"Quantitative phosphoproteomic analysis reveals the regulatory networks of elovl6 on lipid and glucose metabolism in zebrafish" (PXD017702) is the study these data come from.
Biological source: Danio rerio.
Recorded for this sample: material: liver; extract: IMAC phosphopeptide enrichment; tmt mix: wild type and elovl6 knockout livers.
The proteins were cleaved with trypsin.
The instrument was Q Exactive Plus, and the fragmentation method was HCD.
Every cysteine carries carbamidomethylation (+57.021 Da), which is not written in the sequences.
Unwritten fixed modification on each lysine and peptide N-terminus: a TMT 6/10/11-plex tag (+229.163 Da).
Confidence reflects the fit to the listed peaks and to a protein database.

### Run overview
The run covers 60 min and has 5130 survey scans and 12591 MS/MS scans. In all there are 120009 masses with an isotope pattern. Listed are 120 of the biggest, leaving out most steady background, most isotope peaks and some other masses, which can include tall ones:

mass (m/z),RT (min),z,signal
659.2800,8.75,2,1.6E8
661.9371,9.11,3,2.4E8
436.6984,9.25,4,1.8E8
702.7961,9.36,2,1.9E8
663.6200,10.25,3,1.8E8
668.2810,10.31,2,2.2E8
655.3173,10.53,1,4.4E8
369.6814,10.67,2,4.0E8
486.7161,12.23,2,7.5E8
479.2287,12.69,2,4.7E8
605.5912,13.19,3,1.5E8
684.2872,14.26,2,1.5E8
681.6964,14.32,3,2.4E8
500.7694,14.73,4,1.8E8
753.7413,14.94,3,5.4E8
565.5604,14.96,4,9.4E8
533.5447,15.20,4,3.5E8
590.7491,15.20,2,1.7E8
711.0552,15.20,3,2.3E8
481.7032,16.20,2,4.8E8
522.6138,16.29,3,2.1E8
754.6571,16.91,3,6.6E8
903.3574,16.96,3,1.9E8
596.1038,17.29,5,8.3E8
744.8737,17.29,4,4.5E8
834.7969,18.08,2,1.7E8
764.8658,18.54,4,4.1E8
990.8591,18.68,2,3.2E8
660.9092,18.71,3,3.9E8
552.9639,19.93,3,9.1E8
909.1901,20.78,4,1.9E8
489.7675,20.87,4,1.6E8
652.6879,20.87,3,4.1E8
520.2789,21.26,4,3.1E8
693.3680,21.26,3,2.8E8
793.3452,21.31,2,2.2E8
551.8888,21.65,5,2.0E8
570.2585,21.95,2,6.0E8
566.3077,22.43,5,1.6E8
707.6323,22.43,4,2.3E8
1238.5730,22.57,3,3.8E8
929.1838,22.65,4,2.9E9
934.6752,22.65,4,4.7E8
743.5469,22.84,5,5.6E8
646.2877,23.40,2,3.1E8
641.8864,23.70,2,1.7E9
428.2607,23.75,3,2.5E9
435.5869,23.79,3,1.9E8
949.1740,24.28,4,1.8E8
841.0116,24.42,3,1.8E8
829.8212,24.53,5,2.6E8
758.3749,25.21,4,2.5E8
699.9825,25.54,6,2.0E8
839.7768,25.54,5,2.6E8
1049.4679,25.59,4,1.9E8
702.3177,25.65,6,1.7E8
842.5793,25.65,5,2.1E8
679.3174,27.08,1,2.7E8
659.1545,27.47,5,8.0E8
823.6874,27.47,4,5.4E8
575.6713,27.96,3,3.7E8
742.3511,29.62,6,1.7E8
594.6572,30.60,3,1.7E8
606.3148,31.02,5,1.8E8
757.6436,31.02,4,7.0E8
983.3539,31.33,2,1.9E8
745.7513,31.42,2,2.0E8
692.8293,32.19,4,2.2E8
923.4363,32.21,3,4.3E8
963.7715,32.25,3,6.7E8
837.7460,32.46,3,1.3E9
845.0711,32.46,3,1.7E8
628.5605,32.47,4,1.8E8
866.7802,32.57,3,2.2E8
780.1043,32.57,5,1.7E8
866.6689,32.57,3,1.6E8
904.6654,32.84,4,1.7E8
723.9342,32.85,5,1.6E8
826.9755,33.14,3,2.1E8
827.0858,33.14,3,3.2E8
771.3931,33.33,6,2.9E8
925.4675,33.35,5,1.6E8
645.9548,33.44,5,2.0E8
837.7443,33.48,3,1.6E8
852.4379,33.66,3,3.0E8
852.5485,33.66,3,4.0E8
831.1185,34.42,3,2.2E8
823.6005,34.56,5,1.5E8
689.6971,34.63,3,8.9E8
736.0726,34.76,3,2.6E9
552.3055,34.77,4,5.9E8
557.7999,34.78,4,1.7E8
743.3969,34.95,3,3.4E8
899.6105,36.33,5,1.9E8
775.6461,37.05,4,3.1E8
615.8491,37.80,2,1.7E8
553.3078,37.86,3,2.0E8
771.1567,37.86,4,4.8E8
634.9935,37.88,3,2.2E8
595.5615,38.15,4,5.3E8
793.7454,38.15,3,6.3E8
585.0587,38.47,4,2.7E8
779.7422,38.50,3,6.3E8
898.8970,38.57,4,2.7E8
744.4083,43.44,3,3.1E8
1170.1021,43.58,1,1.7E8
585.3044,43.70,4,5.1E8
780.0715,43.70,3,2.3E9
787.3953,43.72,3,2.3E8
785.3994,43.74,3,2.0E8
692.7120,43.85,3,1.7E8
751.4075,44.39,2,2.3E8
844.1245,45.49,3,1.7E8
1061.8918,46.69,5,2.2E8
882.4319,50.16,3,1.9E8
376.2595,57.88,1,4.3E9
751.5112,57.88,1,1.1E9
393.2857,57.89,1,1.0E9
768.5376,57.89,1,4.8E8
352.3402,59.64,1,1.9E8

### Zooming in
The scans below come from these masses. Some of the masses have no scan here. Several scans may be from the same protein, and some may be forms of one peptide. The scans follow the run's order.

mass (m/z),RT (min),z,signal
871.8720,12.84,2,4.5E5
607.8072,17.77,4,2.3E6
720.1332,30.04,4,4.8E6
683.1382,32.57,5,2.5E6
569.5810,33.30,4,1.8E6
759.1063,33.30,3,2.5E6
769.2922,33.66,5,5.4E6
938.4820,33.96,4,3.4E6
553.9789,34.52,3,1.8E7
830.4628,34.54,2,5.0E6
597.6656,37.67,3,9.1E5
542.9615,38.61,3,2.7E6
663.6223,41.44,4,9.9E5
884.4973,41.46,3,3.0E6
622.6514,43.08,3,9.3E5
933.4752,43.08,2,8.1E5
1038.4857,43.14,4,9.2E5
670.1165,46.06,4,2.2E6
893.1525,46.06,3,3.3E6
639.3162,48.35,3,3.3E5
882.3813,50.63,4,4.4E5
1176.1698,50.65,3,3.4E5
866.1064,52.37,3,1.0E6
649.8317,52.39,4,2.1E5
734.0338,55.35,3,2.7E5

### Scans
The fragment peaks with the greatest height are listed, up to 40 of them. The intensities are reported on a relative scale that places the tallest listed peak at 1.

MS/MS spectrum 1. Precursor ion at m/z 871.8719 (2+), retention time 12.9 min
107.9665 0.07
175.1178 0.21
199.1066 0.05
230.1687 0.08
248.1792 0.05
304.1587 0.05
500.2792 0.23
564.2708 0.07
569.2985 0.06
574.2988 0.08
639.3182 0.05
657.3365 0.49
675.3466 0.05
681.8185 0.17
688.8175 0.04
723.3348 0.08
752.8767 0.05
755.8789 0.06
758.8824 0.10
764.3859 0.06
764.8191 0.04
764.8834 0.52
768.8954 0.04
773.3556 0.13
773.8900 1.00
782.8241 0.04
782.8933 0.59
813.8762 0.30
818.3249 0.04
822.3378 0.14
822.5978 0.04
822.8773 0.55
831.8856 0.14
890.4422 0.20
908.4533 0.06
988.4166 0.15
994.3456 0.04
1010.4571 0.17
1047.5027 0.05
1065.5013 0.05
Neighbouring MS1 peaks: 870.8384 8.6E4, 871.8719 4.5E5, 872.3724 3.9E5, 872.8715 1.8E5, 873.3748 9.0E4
Proposed sequence: SQET[+79.9663]PHSS[+79.9663]PVER
Match probability: 80%
Competing matches: none of these 20%
Protein: AT-rich interactive domain-containing protein 4A isoform X1 (arid4a, A0AC58HM83), if the peptide is right
Annotated peaks:
107.9665 0.07 = unknown
175.1178 0.21 = y1
199.1066 0.05 = unknown
230.1687 0.08 = whole tag
248.1792 0.05 = unknown
304.1587 0.05 = y2
500.2792 0.23 = y4
564.2708 0.07 = unknown
569.2985 0.06 = y5-H3PO4
574.2988 0.08 = b3
639.3182 0.05 = unknown
657.3365 0.49 = b4-H3PO4
675.3466 0.05 = unknown
681.8185 0.17 = unknown
688.8175 0.04 = unknown
723.3348 0.08 = unknown
752.8767 0.05 = unknown
755.8789 0.06 = unknown
758.8824 0.10 = unknown
764.3859 0.06 = unknown
764.8191 0.04 = unknown
764.8834 0.52 = unknown
768.8954 0.04 = unknown
773.3556 0.13 = unknown
773.8900 1.00 = unknown
782.8241 0.04 = unknown
782.8933 0.59 = unknown
813.8762 0.30 = unknown
818.3249 0.04 = unknown
822.3378 0.14 = unknown
822.5978 0.04 = unknown
822.8773 0.55 = precursor-H3PO4++
831.8856 0.14 = unknown
890.4422 0.20 = y8-H3PO4
908.4533 0.06 = unknown
988.4166 0.15 = y8
994.3456 0.04 = unknown
1010.4571 0.17 = unknown
1047.5027 0.05 = unknown
1065.5013 0.05 = unknown

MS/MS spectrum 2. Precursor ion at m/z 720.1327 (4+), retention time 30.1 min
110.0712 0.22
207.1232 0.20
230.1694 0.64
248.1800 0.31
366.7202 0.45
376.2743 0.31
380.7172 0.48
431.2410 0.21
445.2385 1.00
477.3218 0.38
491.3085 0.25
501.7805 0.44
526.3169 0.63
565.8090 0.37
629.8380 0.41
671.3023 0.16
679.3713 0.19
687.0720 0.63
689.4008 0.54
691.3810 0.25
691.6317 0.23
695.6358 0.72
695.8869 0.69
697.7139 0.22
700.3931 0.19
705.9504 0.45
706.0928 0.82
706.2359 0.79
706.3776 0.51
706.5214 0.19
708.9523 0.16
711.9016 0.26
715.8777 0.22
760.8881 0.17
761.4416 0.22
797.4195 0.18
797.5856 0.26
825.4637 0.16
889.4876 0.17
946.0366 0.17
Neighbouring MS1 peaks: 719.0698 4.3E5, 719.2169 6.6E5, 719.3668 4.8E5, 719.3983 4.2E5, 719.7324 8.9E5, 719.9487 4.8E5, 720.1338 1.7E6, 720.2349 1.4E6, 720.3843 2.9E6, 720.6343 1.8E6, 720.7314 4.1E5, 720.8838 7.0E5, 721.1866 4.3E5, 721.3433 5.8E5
Proposed sequence: APQPHELQQVYSKGS[+79.9663]PDTK
Match probability: 90%
Competing matches: APQPHELQQVYS[+79.9663]KGSPDTK 10%
Protein: Nectin-3-like protein (nectin3, Q58EG3)
Annotated peaks for the first candidate:
110.0712 0.22 = imm. H
207.1232 0.20 = unknown
230.1694 0.64 = whole tag
248.1800 0.31 = unknown
366.7202 0.45 = unknown
376.2743 0.31 = y1
380.7172 0.48 = b5++
431.2410 0.21 = unknown
445.2385 1.00 = b6++
477.3218 0.38 = y2
491.3085 0.25 = unknown
501.7805 0.44 = b7++
526.3169 0.63 = b3
565.8090 0.37 = b8++
629.8380 0.41 = b9++
671.3023 0.16 = unknown
679.3713 0.19 = b10++
687.0720 0.63 = unknown
689.4008 0.54 = y4
691.3810 0.25 = unknown
691.6317 0.23 = unknown
695.6358 0.72 = precursor-H3PO4++++
695.8869 0.69 = precursor-H3PO4++++ iso1
697.7139 0.22 = unknown
700.3931 0.19 = unknown
705.9504 0.45 = unknown
706.0928 0.82 = unknown
706.2359 0.79 = unknown
706.3776 0.51 = unknown
706.5214 0.19 = unknown
708.9523 0.16 = unknown
711.9016 0.26 = y9-H3PO4++
715.8777 0.22 = precursor-NH3++++
760.8881 0.17 = y9++
761.4416 0.22 = y10-H3PO4++
797.4195 0.18 = unknown
797.5856 0.26 = unknown
825.4637 0.16 = y11-H3PO4++
889.4876 0.17 = unknown
946.0366 0.17 = y13-H3PO4++

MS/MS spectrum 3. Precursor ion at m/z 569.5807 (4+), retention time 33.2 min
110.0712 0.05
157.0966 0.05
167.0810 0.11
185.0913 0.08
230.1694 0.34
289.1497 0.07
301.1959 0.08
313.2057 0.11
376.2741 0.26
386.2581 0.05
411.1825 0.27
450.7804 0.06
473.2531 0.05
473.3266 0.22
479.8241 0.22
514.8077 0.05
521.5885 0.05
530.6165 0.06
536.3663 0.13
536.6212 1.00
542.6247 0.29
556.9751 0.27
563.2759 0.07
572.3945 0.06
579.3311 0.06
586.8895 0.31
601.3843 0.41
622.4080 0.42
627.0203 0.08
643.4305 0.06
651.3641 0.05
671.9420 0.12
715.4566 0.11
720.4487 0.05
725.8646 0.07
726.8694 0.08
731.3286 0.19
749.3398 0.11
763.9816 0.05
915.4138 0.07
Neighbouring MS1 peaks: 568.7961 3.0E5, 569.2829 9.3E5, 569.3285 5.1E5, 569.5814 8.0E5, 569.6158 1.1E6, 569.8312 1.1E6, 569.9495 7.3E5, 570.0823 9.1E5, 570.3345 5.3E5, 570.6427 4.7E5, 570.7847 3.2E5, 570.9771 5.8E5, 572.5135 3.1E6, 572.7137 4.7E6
Proposed sequence: T[+79.9663]PPGSPSVATIKPQK
Match probability: 99%
Protein: Pleckstrin homology domain-containing family A member 8 (plekha8, Q5U3N0)
Annotated peaks:
110.0712 0.05 = unknown
157.0966 0.05 = int. SP-CO
167.0810 0.11 = int. SP-H2O
185.0913 0.08 = int. SP
230.1694 0.34 = whole tag
289.1497 0.07 = unknown
301.1959 0.08 = y3++
313.2057 0.11 = unknown
376.2741 0.26 = y1
386.2581 0.05 = unknown
411.1825 0.27 = b1
450.7804 0.06 = unknown
473.2531 0.05 = unknown
473.3266 0.22 = unknown
479.8241 0.22 = y4++
514.8077 0.05 = unknown
521.5885 0.05 = unknown
530.6165 0.06 = unknown
536.3663 0.13 = y5++
536.6212 1.00 = unknown
542.6247 0.29 = unknown
556.9751 0.27 = unknown
563.2759 0.07 = unknown
572.3945 0.06 = int. TIK
579.3311 0.06 = unknown
586.8895 0.31 = y6++
601.3843 0.41 = y3
622.4080 0.42 = y7++
627.0203 0.08 = unknown
643.4305 0.06 = int. ATIK
651.3641 0.05 = b5-H3PO4
671.9420 0.12 = y8++
715.4566 0.11 = y9++
720.4487 0.05 = unknown
725.8646 0.07 = unknown
726.8694 0.08 = unknown
731.3286 0.19 = b5-H2O
749.3398 0.11 = b5
763.9816 0.05 = y10++
915.4138 0.07 = b7-H2O

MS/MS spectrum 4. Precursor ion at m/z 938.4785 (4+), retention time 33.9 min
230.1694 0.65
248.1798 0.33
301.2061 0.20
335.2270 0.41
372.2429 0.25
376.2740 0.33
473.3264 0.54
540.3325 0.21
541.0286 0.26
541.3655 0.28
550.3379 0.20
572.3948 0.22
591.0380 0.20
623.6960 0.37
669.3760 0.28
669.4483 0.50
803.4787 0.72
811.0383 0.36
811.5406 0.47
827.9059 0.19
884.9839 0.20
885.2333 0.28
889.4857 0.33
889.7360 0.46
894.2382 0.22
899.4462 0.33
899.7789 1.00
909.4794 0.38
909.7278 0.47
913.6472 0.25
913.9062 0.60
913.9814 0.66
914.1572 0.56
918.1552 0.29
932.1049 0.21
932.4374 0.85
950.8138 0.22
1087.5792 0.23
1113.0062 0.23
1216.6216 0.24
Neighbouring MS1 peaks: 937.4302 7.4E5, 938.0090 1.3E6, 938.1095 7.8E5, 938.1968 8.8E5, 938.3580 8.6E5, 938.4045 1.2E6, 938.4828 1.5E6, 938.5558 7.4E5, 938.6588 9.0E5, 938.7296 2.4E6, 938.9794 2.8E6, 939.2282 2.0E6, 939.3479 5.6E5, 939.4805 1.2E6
Proposed sequence: AILQTSEDEPGTEDS[+79.9663]PKKSS[+79.9663]PGVSSK
Match probability: 55%
Competing matches: AILQTSEDEPGTEDSPKKS[+79.9663]S[+79.9663]PGVSSK 10%; AILQTSEDEPGTEDS[+79.9663]PKKS[+79.9663]SPGVSSK 10%; AILQTSEDEPGT[+79.9663]EDS[+79.9663]PKKSSPGVSSK 5%; none of these 20%
Protein: Msx2-interacting protein (si:ch1073-335m2.2, F1Q618)
Annotated peaks for the first candidate:
230.1694 0.65 = whole tag
248.1798 0.33 = unknown
301.2061 0.20 = b1
335.2270 0.41 = unknown
372.2429 0.25 = unknown
376.2740 0.33 = y1
473.3264 0.54 = unknown
540.3325 0.21 = unknown
541.0286 0.26 = unknown
541.3655 0.28 = unknown
550.3379 0.20 = y3
572.3948 0.22 = unknown
591.0380 0.20 = unknown
623.6960 0.37 = y11+++
669.3760 0.28 = unknown
669.4483 0.50 = unknown
803.4787 0.72 = y6
811.0383 0.36 = unknown
811.5406 0.47 = unknown
827.9059 0.19 = unknown
884.9839 0.20 = unknown
885.2333 0.28 = unknown
889.4857 0.33 = unknown
889.7360 0.46 = unknown
894.2382 0.22 = unknown
899.4462 0.33 = unknown
899.7789 1.00 = unknown
909.4794 0.38 = unknown
909.7278 0.47 = unknown
913.6472 0.25 = unknown
913.9062 0.60 = unknown
913.9814 0.66 = precursor-H3PO4++++
914.1572 0.56 = unknown
918.1552 0.29 = unknown
932.1049 0.21 = unknown
932.4374 0.85 = unknown
950.8138 0.22 = unknown
1087.5792 0.23 = b8
1113.0062 0.23 = unknown
1216.6216 0.24 = b9

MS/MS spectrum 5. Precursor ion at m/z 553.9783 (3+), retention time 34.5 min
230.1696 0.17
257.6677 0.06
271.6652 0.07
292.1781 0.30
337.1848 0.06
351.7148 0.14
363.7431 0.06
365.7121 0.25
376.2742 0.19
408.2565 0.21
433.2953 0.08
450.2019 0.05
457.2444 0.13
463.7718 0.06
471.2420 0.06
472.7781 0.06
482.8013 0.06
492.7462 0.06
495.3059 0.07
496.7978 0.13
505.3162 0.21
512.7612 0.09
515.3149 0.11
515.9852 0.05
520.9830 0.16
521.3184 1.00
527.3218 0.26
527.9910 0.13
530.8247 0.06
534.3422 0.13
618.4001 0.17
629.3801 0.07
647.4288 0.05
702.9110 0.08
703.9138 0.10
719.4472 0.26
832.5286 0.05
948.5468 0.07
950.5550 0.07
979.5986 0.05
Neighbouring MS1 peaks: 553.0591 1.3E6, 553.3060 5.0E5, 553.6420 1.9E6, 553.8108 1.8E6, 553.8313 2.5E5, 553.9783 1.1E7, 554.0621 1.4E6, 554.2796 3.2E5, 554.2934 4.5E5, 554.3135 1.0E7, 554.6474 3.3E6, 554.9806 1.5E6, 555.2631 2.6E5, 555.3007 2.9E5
Proposed sequence: RQS[+79.9663]FITLEK
Match probability: 99%
Protein: Telomere-associated protein RIF1 (rif1, Q1MSY2)
Annotated peaks:
230.1696 0.17 = whole tag
257.6677 0.06 = b2++
271.6652 0.07 = unknown
292.1781 0.30 = b3-H3PO4++
337.1848 0.06 = unknown
351.7148 0.14 = y4-NH3++
363.7431 0.06 = unknown
365.7121 0.25 = b4-H3PO4++
376.2742 0.19 = y1
408.2565 0.21 = y5-NH3++
433.2953 0.08 = unknown
450.2019 0.05 = unknown
457.2444 0.13 = unknown
463.7718 0.06 = unknown
471.2420 0.06 = b5++
472.7781 0.06 = b6-H3PO4++
482.8013 0.06 = unknown
492.7462 0.06 = unknown
495.3059 0.07 = unknown
496.7978 0.13 = unknown
505.3162 0.21 = y2
512.7612 0.09 = b6-H2O++
515.3149 0.11 = unknown
515.9852 0.05 = unknown
520.9830 0.16 = unknown
521.3184 1.00 = precursor-H3PO4+++
527.3218 0.26 = unknown
527.9910 0.13 = unknown
530.8247 0.06 = unknown
534.3422 0.13 = unknown
618.4001 0.17 = y3
629.3801 0.07 = unknown
647.4288 0.05 = unknown
702.9110 0.08 = unknown
703.9138 0.10 = unknown
719.4472 0.26 = y4
832.5286 0.05 = y5
948.5468 0.07 = unknown
950.5550 0.07 = unknown
979.5986 0.05 = y6

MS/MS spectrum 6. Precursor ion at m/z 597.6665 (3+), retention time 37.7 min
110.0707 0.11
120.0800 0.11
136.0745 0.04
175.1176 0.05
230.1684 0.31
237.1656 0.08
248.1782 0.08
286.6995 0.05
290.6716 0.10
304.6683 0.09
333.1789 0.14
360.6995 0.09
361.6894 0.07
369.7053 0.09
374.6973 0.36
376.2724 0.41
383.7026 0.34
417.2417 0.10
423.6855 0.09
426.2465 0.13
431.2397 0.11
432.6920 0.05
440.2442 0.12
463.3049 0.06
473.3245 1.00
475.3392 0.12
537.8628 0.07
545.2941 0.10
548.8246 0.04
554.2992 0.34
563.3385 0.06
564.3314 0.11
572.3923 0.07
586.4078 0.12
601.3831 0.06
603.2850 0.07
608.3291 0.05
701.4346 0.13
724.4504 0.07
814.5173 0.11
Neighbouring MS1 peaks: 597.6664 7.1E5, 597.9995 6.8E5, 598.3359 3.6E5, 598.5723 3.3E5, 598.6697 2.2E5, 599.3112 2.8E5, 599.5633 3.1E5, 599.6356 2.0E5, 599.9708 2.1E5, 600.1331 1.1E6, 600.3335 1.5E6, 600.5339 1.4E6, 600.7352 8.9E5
Proposed sequence: TAS[+79.9663]HGTILDIPK
Match probability: 50%
Competing matches: T[+79.9663]ASHGTILDIPK 45%
Protein: Mitogen-activated protein kinase kinase kinase 7 (map3k7, A0A8M3AT57)
Annotated peaks for the first candidate:
110.0707 0.11 = imm. H
120.0800 0.11 = unknown
136.0745 0.04 = unknown
175.1176 0.05 = unknown
230.1684 0.31 = whole tag
237.1656 0.08 = y2++
248.1782 0.08 = unknown
286.6995 0.05 = unknown
290.6716 0.10 = unknown
304.6683 0.09 = b4-H3PO4++
333.1789 0.14 = b5-H3PO4++
360.6995 0.09 = unknown
361.6894 0.07 = unknown
369.7053 0.09 = unknown
374.6973 0.36 = unknown
376.2724 0.41 = y1
383.7026 0.34 = b6-H3PO4++
417.2417 0.10 = unknown
423.6855 0.09 = b6-H2O++
426.2465 0.13 = unknown
431.2397 0.11 = unknown
432.6920 0.05 = b6++
440.2442 0.12 = b7-H3PO4++
463.3049 0.06 = unknown
473.3245 1.00 = y2
475.3392 0.12 = unknown
537.8628 0.07 = unknown
545.2941 0.10 = unknown
548.8246 0.04 = unknown
554.2992 0.34 = b9-H3PO4++
563.3385 0.06 = unknown
564.3314 0.11 = unknown
572.3923 0.07 = unknown
586.4078 0.12 = y3
601.3831 0.06 = unknown
603.2850 0.07 = b9++
608.3291 0.05 = b4-H3PO4
701.4346 0.13 = y4
724.4504 0.07 = unknown
814.5173 0.11 = y5

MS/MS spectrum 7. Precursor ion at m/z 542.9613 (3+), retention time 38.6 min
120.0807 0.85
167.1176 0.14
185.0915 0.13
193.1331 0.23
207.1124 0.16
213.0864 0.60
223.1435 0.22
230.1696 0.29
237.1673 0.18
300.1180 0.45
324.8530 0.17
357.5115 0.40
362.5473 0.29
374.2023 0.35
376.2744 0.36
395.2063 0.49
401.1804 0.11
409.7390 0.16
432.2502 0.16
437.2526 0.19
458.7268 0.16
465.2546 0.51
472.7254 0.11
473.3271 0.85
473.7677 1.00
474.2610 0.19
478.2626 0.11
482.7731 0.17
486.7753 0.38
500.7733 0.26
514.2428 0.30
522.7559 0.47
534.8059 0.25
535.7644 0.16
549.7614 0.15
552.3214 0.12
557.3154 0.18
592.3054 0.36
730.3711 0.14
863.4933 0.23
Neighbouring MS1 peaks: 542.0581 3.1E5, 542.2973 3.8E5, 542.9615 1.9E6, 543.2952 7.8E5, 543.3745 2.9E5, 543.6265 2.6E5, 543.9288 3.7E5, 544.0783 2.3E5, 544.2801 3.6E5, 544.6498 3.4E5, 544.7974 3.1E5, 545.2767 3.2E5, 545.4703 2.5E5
Proposed sequence: CSIS[+79.9663]AVNLPK
Match probability: 70%
Competing matches: CS[+79.9663]ISAVNLPK 20%
Protein: MAP7 domain-containing protein 1a isoform X1 (map7d1a, A0AB32T9H0)
Annotated peaks for the first candidate:
120.0807 0.85 = unknown
167.1176 0.14 = unknown
185.0915 0.13 = unknown
193.1331 0.23 = unknown
207.1124 0.16 = unknown
213.0864 0.60 = unknown
223.1435 0.22 = unknown
230.1696 0.29 = whole tag
237.1673 0.18 = y2++
300.1180 0.45 = unknown
324.8530 0.17 = unknown
357.5115 0.40 = unknown
362.5473 0.29 = unknown
374.2023 0.35 = unknown
376.2744 0.36 = y1
395.2063 0.49 = unknown
401.1804 0.11 = unknown
409.7390 0.16 = unknown
432.2502 0.16 = unknown
437.2526 0.19 = unknown
458.7268 0.16 = unknown
465.2546 0.51 = unknown
472.7254 0.11 = unknown
473.3271 0.85 = y2
473.7677 1.00 = unknown
474.2610 0.19 = unknown
478.2626 0.11 = unknown
482.7731 0.17 = unknown
486.7753 0.38 = unknown
500.7733 0.26 = unknown
514.2428 0.30 = unknown
522.7559 0.47 = unknown
534.8059 0.25 = unknown
535.7644 0.16 = unknown
549.7614 0.15 = unknown
552.3214 0.12 = unknown
557.3154 0.18 = unknown
592.3054 0.36 = unknown
730.3711 0.14 = b5-H3PO4
863.4933 0.23 = unknown

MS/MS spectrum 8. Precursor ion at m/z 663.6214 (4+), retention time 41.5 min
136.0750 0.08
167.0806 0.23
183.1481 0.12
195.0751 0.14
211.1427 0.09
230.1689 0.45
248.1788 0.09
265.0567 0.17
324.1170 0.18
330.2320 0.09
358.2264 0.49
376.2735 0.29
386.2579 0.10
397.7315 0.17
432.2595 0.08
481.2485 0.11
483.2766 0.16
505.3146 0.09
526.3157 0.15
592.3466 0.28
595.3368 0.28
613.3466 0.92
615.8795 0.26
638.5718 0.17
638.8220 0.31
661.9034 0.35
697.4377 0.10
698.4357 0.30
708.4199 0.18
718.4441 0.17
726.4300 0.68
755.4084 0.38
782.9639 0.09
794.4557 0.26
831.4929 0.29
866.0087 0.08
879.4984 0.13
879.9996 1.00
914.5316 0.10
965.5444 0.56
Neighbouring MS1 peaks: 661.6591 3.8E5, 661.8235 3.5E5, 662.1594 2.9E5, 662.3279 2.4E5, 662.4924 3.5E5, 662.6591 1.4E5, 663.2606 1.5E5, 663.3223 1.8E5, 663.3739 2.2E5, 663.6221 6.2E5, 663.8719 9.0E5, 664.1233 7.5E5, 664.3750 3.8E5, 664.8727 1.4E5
Proposed sequence: QPASIPS[+79.9663]PEIKPIYSEK
Match probability: 99%
Protein: Msx2-interacting protein (si:ch1073-335m2.2, F1Q618)
Annotated peaks:
136.0750 0.08 = imm. Y
167.0806 0.23 = unknown
183.1481 0.12 = int. IP-CO
195.0751 0.14 = unknown
211.1427 0.09 = int. IP
230.1689 0.45 = whole tag
248.1788 0.09 = unknown
265.0567 0.17 = int. PS[+79.9663]
324.1170 0.18 = unknown
330.2320 0.09 = a1
358.2264 0.49 = b1
376.2735 0.29 = y1
386.2579 0.10 = unknown
397.7315 0.17 = unknown
432.2595 0.08 = unknown
481.2485 0.11 = unknown
483.2766 0.16 = y6++
505.3146 0.09 = y2
526.3157 0.15 = b3
592.3466 0.28 = y3
595.3368 0.28 = b4-H2O
613.3466 0.92 = b4
615.8795 0.26 = unknown
638.5718 0.17 = unknown
638.8220 0.31 = unknown
661.9034 0.35 = y7++
697.4377 0.10 = int. PEIK
698.4357 0.30 = a5
708.4199 0.18 = b5-H2O
718.4441 0.17 = y8++
726.4300 0.68 = b5
755.4084 0.38 = y4
782.9639 0.09 = y9++
794.4557 0.26 = unknown
831.4929 0.29 = y10++
866.0087 0.08 = y11-H3PO4++
879.4984 0.13 = unknown
879.9996 1.00 = unknown
914.5316 0.10 = y12-H3PO4++
965.5444 0.56 = y6

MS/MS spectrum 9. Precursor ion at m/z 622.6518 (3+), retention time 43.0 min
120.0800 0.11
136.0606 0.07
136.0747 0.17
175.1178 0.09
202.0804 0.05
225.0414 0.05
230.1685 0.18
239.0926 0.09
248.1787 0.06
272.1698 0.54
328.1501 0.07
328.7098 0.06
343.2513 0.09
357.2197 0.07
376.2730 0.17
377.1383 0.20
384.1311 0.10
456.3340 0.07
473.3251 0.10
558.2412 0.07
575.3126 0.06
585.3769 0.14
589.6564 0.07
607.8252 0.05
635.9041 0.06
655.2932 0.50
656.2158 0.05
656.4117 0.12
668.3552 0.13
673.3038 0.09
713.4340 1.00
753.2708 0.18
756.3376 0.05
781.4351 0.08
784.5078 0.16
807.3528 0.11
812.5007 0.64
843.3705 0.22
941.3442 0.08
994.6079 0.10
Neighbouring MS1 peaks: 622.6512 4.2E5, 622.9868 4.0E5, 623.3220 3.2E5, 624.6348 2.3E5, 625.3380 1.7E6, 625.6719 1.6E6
Proposed sequence: LLEAGVISTPCGS[+79.9663]PR
Match probability: 99%
Protein: SNF related kinase b isoform X1 (snrkb, A0AC58IUX0)
Annotated peaks:
120.0800 0.11 = unknown
136.0606 0.07 = unknown
136.0747 0.17 = unknown
175.1178 0.09 = y1
202.0804 0.05 = unknown
225.0414 0.05 = unknown
230.1685 0.18 = whole tag
239.0926 0.09 = unknown
248.1787 0.06 = unknown
272.1698 0.54 = y2
328.1501 0.07 = y6-H3PO4++
328.7098 0.06 = unknown
343.2513 0.09 = b1
357.2197 0.07 = unknown
376.2730 0.17 = unknown
377.1383 0.20 = y6++
384.1311 0.10 = unknown
456.3340 0.07 = b2
473.3251 0.10 = unknown
558.2412 0.07 = y5-H3PO4
575.3126 0.06 = unknown
585.3769 0.14 = b3
589.6564 0.07 = unknown
607.8252 0.05 = unknown
635.9041 0.06 = unknown
655.2932 0.50 = y6-H3PO4
656.2158 0.05 = y5
656.4117 0.12 = b4
668.3552 0.13 = unknown
673.3038 0.09 = unknown
713.4340 1.00 = b5
753.2708 0.18 = y6
756.3376 0.05 = y7-H3PO4
781.4351 0.08 = unknown
784.5078 0.16 = a6
807.3528 0.11 = unknown
812.5007 0.64 = b6
843.3705 0.22 = y8-H3PO4
941.3442 0.08 = y8
994.6079 0.10 = b8-H2O

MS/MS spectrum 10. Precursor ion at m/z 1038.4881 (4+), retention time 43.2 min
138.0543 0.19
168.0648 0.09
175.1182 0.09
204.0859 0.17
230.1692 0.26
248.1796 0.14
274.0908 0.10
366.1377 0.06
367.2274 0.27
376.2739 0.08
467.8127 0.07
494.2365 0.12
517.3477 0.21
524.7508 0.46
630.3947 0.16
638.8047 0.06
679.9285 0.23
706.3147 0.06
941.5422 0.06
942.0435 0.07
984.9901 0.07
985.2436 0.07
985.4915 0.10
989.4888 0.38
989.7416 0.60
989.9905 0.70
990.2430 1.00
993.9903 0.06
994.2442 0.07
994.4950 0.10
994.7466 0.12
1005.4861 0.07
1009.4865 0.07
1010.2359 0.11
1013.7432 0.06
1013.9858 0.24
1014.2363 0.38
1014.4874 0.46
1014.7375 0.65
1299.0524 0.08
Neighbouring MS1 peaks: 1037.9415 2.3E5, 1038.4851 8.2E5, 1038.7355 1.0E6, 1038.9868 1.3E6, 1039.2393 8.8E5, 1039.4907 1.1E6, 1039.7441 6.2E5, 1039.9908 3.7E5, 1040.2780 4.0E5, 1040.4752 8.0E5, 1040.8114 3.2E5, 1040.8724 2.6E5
Proposed sequence: HPLKVPEVPVS[+79.9663]EEPS[+79.9663]EEEEDLDWRPDMTSR
Match probability: 90%
Protein: Chromobox homolog 6b (cbx6b, X1WBY5)
Annotated peaks:
138.0543 0.19 = unknown
168.0648 0.09 = unknown
175.1182 0.09 = y1
204.0859 0.17 = unknown
230.1692 0.26 = whole tag
248.1796 0.14 = unknown
274.0908 0.10 = unknown
366.1377 0.06 = unknown
367.2274 0.27 = b1
376.2739 0.08 = unknown
467.8127 0.07 = b4++
494.2365 0.12 = y4
517.3477 0.21 = b5++
524.7508 0.46 = y8++
630.3947 0.16 = b7++
638.8047 0.06 = y10++
679.9285 0.23 = b8++
706.3147 0.06 = y6
941.5422 0.06 = b13-H3PO4++
942.0435 0.07 = b13-H3PO4++ iso1
984.9901 0.07 = unknown
985.2436 0.07 = unknown
985.4915 0.10 = unknown
989.4888 0.38 = unknown
989.7416 0.60 = unknown
989.9905 0.70 = unknown
990.2430 1.00 = unknown
993.9903 0.06 = unknown
994.2442 0.07 = unknown
994.4950 0.10 = unknown
994.7466 0.12 = unknown
1005.4861 0.07 = unknown
1009.4865 0.07 = unknown
1010.2359 0.11 = unknown
1013.7432 0.06 = unknown
1013.9858 0.24 = precursor-H3PO4++++
1014.2363 0.38 = precursor-H3PO4++++ iso1
1014.4874 0.46 = precursor-H3PO4++++ iso2
1014.7375 0.65 = precursor-H3PO4++++ iso3
1299.0524 0.08 = unknown

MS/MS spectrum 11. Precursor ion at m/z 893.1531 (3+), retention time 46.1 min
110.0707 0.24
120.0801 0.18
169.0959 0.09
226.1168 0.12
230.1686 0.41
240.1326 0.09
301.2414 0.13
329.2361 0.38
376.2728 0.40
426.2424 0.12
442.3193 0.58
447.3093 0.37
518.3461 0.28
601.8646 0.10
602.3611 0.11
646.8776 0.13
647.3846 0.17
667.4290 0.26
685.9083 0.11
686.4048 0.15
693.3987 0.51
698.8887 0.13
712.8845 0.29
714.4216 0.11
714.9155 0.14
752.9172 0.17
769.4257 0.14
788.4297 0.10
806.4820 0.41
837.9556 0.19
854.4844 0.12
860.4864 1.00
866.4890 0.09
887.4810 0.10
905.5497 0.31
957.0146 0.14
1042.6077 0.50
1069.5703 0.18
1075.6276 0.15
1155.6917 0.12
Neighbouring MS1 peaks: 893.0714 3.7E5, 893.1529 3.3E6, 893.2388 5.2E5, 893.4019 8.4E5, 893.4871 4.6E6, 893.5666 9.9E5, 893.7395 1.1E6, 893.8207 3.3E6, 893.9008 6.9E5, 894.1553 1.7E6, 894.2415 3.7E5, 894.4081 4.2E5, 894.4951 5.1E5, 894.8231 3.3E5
Proposed sequence: VLPQPLES[+79.9663]PDHLHVLPAVGPPR
Match probability: 99%
Protein: AT-rich interactive domain-containing protein 4A isoform X1 (arid4a, A0AC58HM83)
Annotated peaks:
110.0707 0.24 = imm. H
120.0801 0.18 = unknown
169.0959 0.09 = int. PA
226.1168 0.12 = int. PQ
230.1686 0.41 = whole tag
240.1326 0.09 = unknown
301.2414 0.13 = a1
329.2361 0.38 = b1
376.2728 0.40 = unknown
426.2424 0.12 = y4
442.3193 0.58 = b2
447.3093 0.37 = unknown
518.3461 0.28 = unknown
601.8646 0.10 = unknown
602.3611 0.11 = unknown
646.8776 0.13 = y12++
647.3846 0.17 = y12++ iso1
667.4290 0.26 = b4
685.9083 0.11 = unknown
686.4048 0.15 = unknown
693.3987 0.51 = y7
698.8887 0.13 = unknown
712.8845 0.29 = b11-H3PO4++
714.4216 0.11 = unknown
714.9155 0.14 = unknown
752.9172 0.17 = y14++
769.4257 0.14 = b12-H3PO4++
788.4297 0.10 = unknown
806.4820 0.41 = y8
837.9556 0.19 = b13-H3PO4++
854.4844 0.12 = unknown
860.4864 1.00 = precursor-H3PO4+++
866.4890 0.09 = unknown
887.4810 0.10 = unknown
905.5497 0.31 = y9
957.0146 0.14 = y18-H3PO4++
1042.6077 0.50 = y10
1069.5703 0.18 = y20-H3PO4++
1075.6276 0.15 = b8-H3PO4
1155.6917 0.12 = y11

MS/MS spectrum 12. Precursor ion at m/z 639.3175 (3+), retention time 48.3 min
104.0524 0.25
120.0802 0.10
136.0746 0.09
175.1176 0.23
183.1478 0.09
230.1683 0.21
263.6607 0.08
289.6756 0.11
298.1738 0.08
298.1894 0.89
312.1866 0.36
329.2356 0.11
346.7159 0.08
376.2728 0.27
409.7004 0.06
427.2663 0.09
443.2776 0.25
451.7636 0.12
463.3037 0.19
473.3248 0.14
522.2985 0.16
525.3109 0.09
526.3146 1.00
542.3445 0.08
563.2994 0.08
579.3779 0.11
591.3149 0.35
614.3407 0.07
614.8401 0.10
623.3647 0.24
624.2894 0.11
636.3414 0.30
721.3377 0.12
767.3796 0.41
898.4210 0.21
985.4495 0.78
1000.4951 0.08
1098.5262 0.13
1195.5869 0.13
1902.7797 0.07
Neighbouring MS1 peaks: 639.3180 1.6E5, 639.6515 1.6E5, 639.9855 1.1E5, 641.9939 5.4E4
Proposed sequence: VNT[+79.9663]PPLSMMNYAIR
Match probability: 99%
Protein: Msx2-interacting protein (si:ch1073-335m2.2, F1Q618)
Annotated peaks:
104.0524 0.25 = imm. M
120.0802 0.10 = unknown
136.0746 0.09 = imm. Y
175.1176 0.23 = y1
183.1478 0.09 = unknown
230.1683 0.21 = whole tag
263.6607 0.08 = unknown
289.6756 0.11 = unknown
298.1738 0.08 = int. PLS
298.1894 0.89 = unknown
312.1866 0.36 = unknown
329.2356 0.11 = b1
346.7159 0.08 = unknown
376.2728 0.27 = unknown
409.7004 0.06 = unknown
427.2663 0.09 = unknown
443.2776 0.25 = b2
451.7636 0.12 = unknown
463.3037 0.19 = unknown
473.3248 0.14 = unknown
522.2985 0.16 = y4
525.3109 0.09 = unknown
526.3146 1.00 = b3-H3PO4
542.3445 0.08 = unknown
563.2994 0.08 = unknown
579.3779 0.11 = unknown
591.3149 0.35 = unknown
614.3407 0.07 = unknown
614.8401 0.10 = unknown
623.3647 0.24 = b4-H3PO4
624.2894 0.11 = b3
636.3414 0.30 = y5
721.3377 0.12 = b4
767.3796 0.41 = y6
898.4210 0.21 = y7
985.4495 0.78 = y8
1000.4951 0.08 = b7-H2O
1098.5262 0.13 = y9
1195.5869 0.13 = y10
1902.7797 0.07 = unknown

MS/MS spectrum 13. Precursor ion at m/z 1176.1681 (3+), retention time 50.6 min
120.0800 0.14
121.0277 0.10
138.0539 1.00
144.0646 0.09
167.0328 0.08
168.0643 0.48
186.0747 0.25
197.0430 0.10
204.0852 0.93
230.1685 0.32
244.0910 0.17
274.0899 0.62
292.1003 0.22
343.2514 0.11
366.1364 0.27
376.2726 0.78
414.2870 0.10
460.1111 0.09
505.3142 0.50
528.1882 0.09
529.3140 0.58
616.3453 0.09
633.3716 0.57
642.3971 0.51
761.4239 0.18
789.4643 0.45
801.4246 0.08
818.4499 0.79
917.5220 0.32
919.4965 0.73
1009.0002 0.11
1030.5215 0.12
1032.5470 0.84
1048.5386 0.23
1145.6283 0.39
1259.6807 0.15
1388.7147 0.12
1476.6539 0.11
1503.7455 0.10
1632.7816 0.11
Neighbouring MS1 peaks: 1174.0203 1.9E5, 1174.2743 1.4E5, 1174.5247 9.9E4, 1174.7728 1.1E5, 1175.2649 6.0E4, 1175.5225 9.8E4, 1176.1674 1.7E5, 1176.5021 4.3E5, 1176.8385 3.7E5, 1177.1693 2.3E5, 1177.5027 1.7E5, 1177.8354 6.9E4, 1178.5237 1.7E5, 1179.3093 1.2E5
Proposed sequence: LADIFQDINEDECCDS[+79.9663]DEETGQQEK
Match probability: 99%
Protein: Si:ch73-376l24.2 (ttf1.5, A0A286YBY6)
Annotated peaks:
120.0800 0.14 = imm. F
121.0277 0.10 = unknown
138.0539 1.00 = unknown
144.0646 0.09 = unknown
167.0328 0.08 = unknown
168.0643 0.48 = unknown
186.0747 0.25 = unknown
197.0430 0.10 = unknown
204.0852 0.93 = unknown
230.1685 0.32 = whole tag
244.0910 0.17 = int. QD
274.0899 0.62 = unknown
292.1003 0.22 = unknown
343.2514 0.11 = b1
366.1364 0.27 = unknown
376.2726 0.78 = y1
414.2870 0.10 = b2
460.1111 0.09 = unknown
505.3142 0.50 = y2
528.1882 0.09 = unknown
529.3140 0.58 = b3
616.3453 0.09 = y3-NH3
633.3716 0.57 = y3
642.3971 0.51 = b4
761.4239 0.18 = y4
789.4643 0.45 = b5
801.4246 0.08 = y5-NH3
818.4499 0.79 = y5
917.5220 0.32 = b6
919.4965 0.73 = y6
1009.0002 0.11 = unknown
1030.5215 0.12 = y7-H2O
1032.5470 0.84 = b7
1048.5386 0.23 = y7
1145.6283 0.39 = b8
1259.6807 0.15 = b9
1388.7147 0.12 = b10
1476.6539 0.11 = y11-H3PO4
1503.7455 0.10 = b11
1632.7816 0.11 = b12

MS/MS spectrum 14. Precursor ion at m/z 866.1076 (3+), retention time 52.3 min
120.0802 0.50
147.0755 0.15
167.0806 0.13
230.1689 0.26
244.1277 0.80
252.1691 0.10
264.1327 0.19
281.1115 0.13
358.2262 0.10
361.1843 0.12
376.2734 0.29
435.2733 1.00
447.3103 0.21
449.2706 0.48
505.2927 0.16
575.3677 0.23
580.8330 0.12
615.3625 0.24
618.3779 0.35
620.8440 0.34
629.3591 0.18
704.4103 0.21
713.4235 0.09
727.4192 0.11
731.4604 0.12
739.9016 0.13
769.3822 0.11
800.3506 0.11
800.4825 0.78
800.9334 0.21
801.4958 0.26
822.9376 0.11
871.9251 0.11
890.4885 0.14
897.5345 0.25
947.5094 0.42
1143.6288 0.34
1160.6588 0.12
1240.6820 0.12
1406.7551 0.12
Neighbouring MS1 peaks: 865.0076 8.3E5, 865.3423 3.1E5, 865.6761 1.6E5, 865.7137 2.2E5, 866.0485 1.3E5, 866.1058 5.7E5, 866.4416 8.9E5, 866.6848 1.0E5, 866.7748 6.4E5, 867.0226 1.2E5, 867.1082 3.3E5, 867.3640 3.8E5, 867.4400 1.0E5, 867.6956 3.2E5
Proposed sequence: QFLLS[+79.9663]PPPS[+79.9663]PPVGWEQAK
Match probability: 99%
Protein: Calcipressin-1 (rcan1a, Q6DC33)
Annotated peaks:
120.0802 0.50 = imm. F
147.0755 0.15 = unknown
167.0806 0.13 = unknown
230.1689 0.26 = whole tag
244.1277 0.80 = unknown
252.1691 0.10 = unknown
264.1327 0.19 = unknown
281.1115 0.13 = unknown
358.2262 0.10 = b1
361.1843 0.12 = unknown
376.2734 0.29 = y1
435.2733 1.00 = unknown
447.3103 0.21 = y2
449.2706 0.48 = unknown
505.2927 0.16 = b2
575.3677 0.23 = y3
580.8330 0.12 = unknown
615.3625 0.24 = unknown
618.3779 0.35 = b3
620.8440 0.34 = y9++
629.3591 0.18 = unknown
704.4103 0.21 = y4
713.4235 0.09 = unknown
727.4192 0.11 = unknown
731.4604 0.12 = b4
739.9016 0.13 = unknown
769.3822 0.11 = unknown
800.3506 0.11 = unknown
800.4825 0.78 = b5-H3PO4
800.9334 0.21 = y13-H3PO4++
801.4958 0.26 = unknown
822.9376 0.11 = unknown
871.9251 0.11 = unknown
890.4885 0.14 = y5
897.5345 0.25 = b6-H3PO4
947.5094 0.42 = y6
1143.6288 0.34 = y8
1160.6588 0.12 = unknown
1240.6820 0.12 = y9
1406.7551 0.12 = y11-H3PO4

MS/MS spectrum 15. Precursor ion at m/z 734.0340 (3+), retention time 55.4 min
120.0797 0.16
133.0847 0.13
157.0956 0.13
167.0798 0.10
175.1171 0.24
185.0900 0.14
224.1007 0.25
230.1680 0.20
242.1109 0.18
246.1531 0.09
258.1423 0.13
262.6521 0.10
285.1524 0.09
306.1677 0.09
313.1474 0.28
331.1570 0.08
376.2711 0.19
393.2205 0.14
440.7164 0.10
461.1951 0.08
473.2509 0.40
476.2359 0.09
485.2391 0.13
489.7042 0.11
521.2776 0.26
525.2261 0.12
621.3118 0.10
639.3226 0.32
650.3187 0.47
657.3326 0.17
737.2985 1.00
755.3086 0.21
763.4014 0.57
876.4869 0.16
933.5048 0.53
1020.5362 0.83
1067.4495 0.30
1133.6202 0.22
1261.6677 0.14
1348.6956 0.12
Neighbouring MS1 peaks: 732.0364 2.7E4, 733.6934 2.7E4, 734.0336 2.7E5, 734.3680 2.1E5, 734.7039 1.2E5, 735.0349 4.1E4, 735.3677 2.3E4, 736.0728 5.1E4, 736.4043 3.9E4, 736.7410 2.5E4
Proposed sequence: SSS[+79.9663]PSPSGALSGLLEQFAR
Match probability: 65%
Competing matches: SS[+79.9663]SPSPSGALSGLLEQFAR 20%; S[+79.9663]SSPSPSGALSGLLEQFAR 10%
Protein: Myotubularin-related protein 14 (mtmr14, E7F0C5)
Annotated peaks for the first candidate:
120.0797 0.16 = imm. F
133.0847 0.13 = unknown
157.0956 0.13 = int. PS-CO
167.0798 0.10 = int. PS-H2O
175.1171 0.24 = y1
185.0900 0.14 = int. PS
224.1007 0.25 = int. PSG-H2O
230.1680 0.20 = whole tag
242.1109 0.18 = int. PSG
246.1531 0.09 = y2
258.1423 0.13 = int. LSG
262.6521 0.10 = unknown
285.1524 0.09 = unknown
306.1677 0.09 = unknown
313.1474 0.28 = int. PSGA
331.1570 0.08 = unknown
376.2711 0.19 = unknown
393.2205 0.14 = y3
440.7164 0.10 = unknown
461.1951 0.08 = unknown
473.2509 0.40 = b3-H3PO4
476.2359 0.09 = unknown
485.2391 0.13 = unknown
489.7042 0.11 = unknown
521.2776 0.26 = y4
525.2261 0.12 = unknown
621.3118 0.10 = unknown
639.3226 0.32 = unknown
650.3187 0.47 = y5
657.3326 0.17 = b5-H3PO4
737.2985 1.00 = b5-H2O
755.3086 0.21 = b5
763.4014 0.57 = y6
876.4869 0.16 = y7
933.5048 0.53 = y8
1020.5362 0.83 = y9
1067.4495 0.30 = b9
1133.6202 0.22 = y10
1261.6677 0.14 = y12
1348.6956 0.12 = y13

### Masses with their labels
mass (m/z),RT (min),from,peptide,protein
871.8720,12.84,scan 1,SQET[+79.9663]PHSS[+79.9663]PVER (uncertain),"arid4a, if the peptide is right"
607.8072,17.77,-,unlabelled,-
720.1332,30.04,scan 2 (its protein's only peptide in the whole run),APQPHELQQVYSKGS[+79.9663]PDTK (site uncertain),nectin3 (rests on one peptide)
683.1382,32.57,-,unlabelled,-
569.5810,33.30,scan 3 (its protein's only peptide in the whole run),T[+79.9663]PPGSPSVATIKPQK,plekha8 (rests on one peptide)
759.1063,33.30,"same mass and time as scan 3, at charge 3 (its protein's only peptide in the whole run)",T[+79.9663]PPGSPSVATIKPQK,plekha8 (rests on one peptide)
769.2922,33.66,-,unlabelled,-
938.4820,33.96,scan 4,AILQTSEDEPGTEDS[+79.9663]PKKSS[+79.9663]PGVSSK (site uncertain),Msx2-interacting protein (F1Q618)
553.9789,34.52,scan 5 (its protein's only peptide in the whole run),RQS[+79.9663]FITLEK,rif1 (rests on one peptide)
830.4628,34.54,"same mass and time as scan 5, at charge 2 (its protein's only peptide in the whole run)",RQS[+79.9663]FITLEK,rif1 (rests on one peptide)
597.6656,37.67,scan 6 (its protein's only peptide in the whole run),TAS[+79.9663]HGTILDIPK (site uncertain),map3k7 (rests on one peptide)
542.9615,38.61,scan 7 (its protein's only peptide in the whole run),CSIS[+79.9663]AVNLPK (site uncertain),map7d1a (rests on one peptide)
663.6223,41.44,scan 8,QPASIPS[+79.9663]PEIKPIYSEK,Msx2-interacting protein (F1Q618)
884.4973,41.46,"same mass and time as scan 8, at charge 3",QPASIPS[+79.9663]PEIKPIYSEK,Msx2-interacting protein (F1Q618)
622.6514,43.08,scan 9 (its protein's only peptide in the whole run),LLEAGVISTPCGS[+79.9663]PR,snrkb (rests on one peptide)
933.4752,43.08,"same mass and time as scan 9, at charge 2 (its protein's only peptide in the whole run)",LLEAGVISTPCGS[+79.9663]PR,snrkb (rests on one peptide)
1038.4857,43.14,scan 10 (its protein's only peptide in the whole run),HPLKVPEVPVS[+79.9663]EEPS[+79.9663]EEEEDLDWRPDMTSR,cbx6b (rests on one peptide)
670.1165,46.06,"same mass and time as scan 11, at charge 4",VLPQPLES[+79.9663]PDHLHVLPAVGPPR,arid4a
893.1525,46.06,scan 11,VLPQPLES[+79.9663]PDHLHVLPAVGPPR,arid4a
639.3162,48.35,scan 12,VNT[+79.9663]PPLSMMNYAIR,Msx2-interacting protein (F1Q618)
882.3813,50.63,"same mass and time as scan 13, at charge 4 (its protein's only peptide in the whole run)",LADIFQDINEDECCDS[+79.9663]DEETGQQEK,ttf1.5 (rests on one peptide)
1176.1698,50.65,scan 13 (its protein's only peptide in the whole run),LADIFQDINEDECCDS[+79.9663]DEETGQQEK,ttf1.5 (rests on one peptide)
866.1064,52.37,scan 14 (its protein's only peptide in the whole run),QFLLS[+79.9663]PPPS[+79.9663]PPVGWEQAK,rcan1a (rests on one peptide)
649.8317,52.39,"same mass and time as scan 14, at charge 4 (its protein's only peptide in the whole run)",QFLLS[+79.9663]PPPS[+79.9663]PPVGWEQAK,rcan1a (rests on one peptide)
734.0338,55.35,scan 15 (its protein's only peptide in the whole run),SSS[+79.9663]PSPSGALSGLLEQFAR (site uncertain),mtmr14 (rests on one peptide)

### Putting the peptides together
- Scans 4, 8 and 12: 3 peptides of Msx2-interacting protein (si:ch1073-335m2.2, F1Q618). These scans cover residues 1933-1958, 2346-2362 and 2710-2723 of its 3139 residues.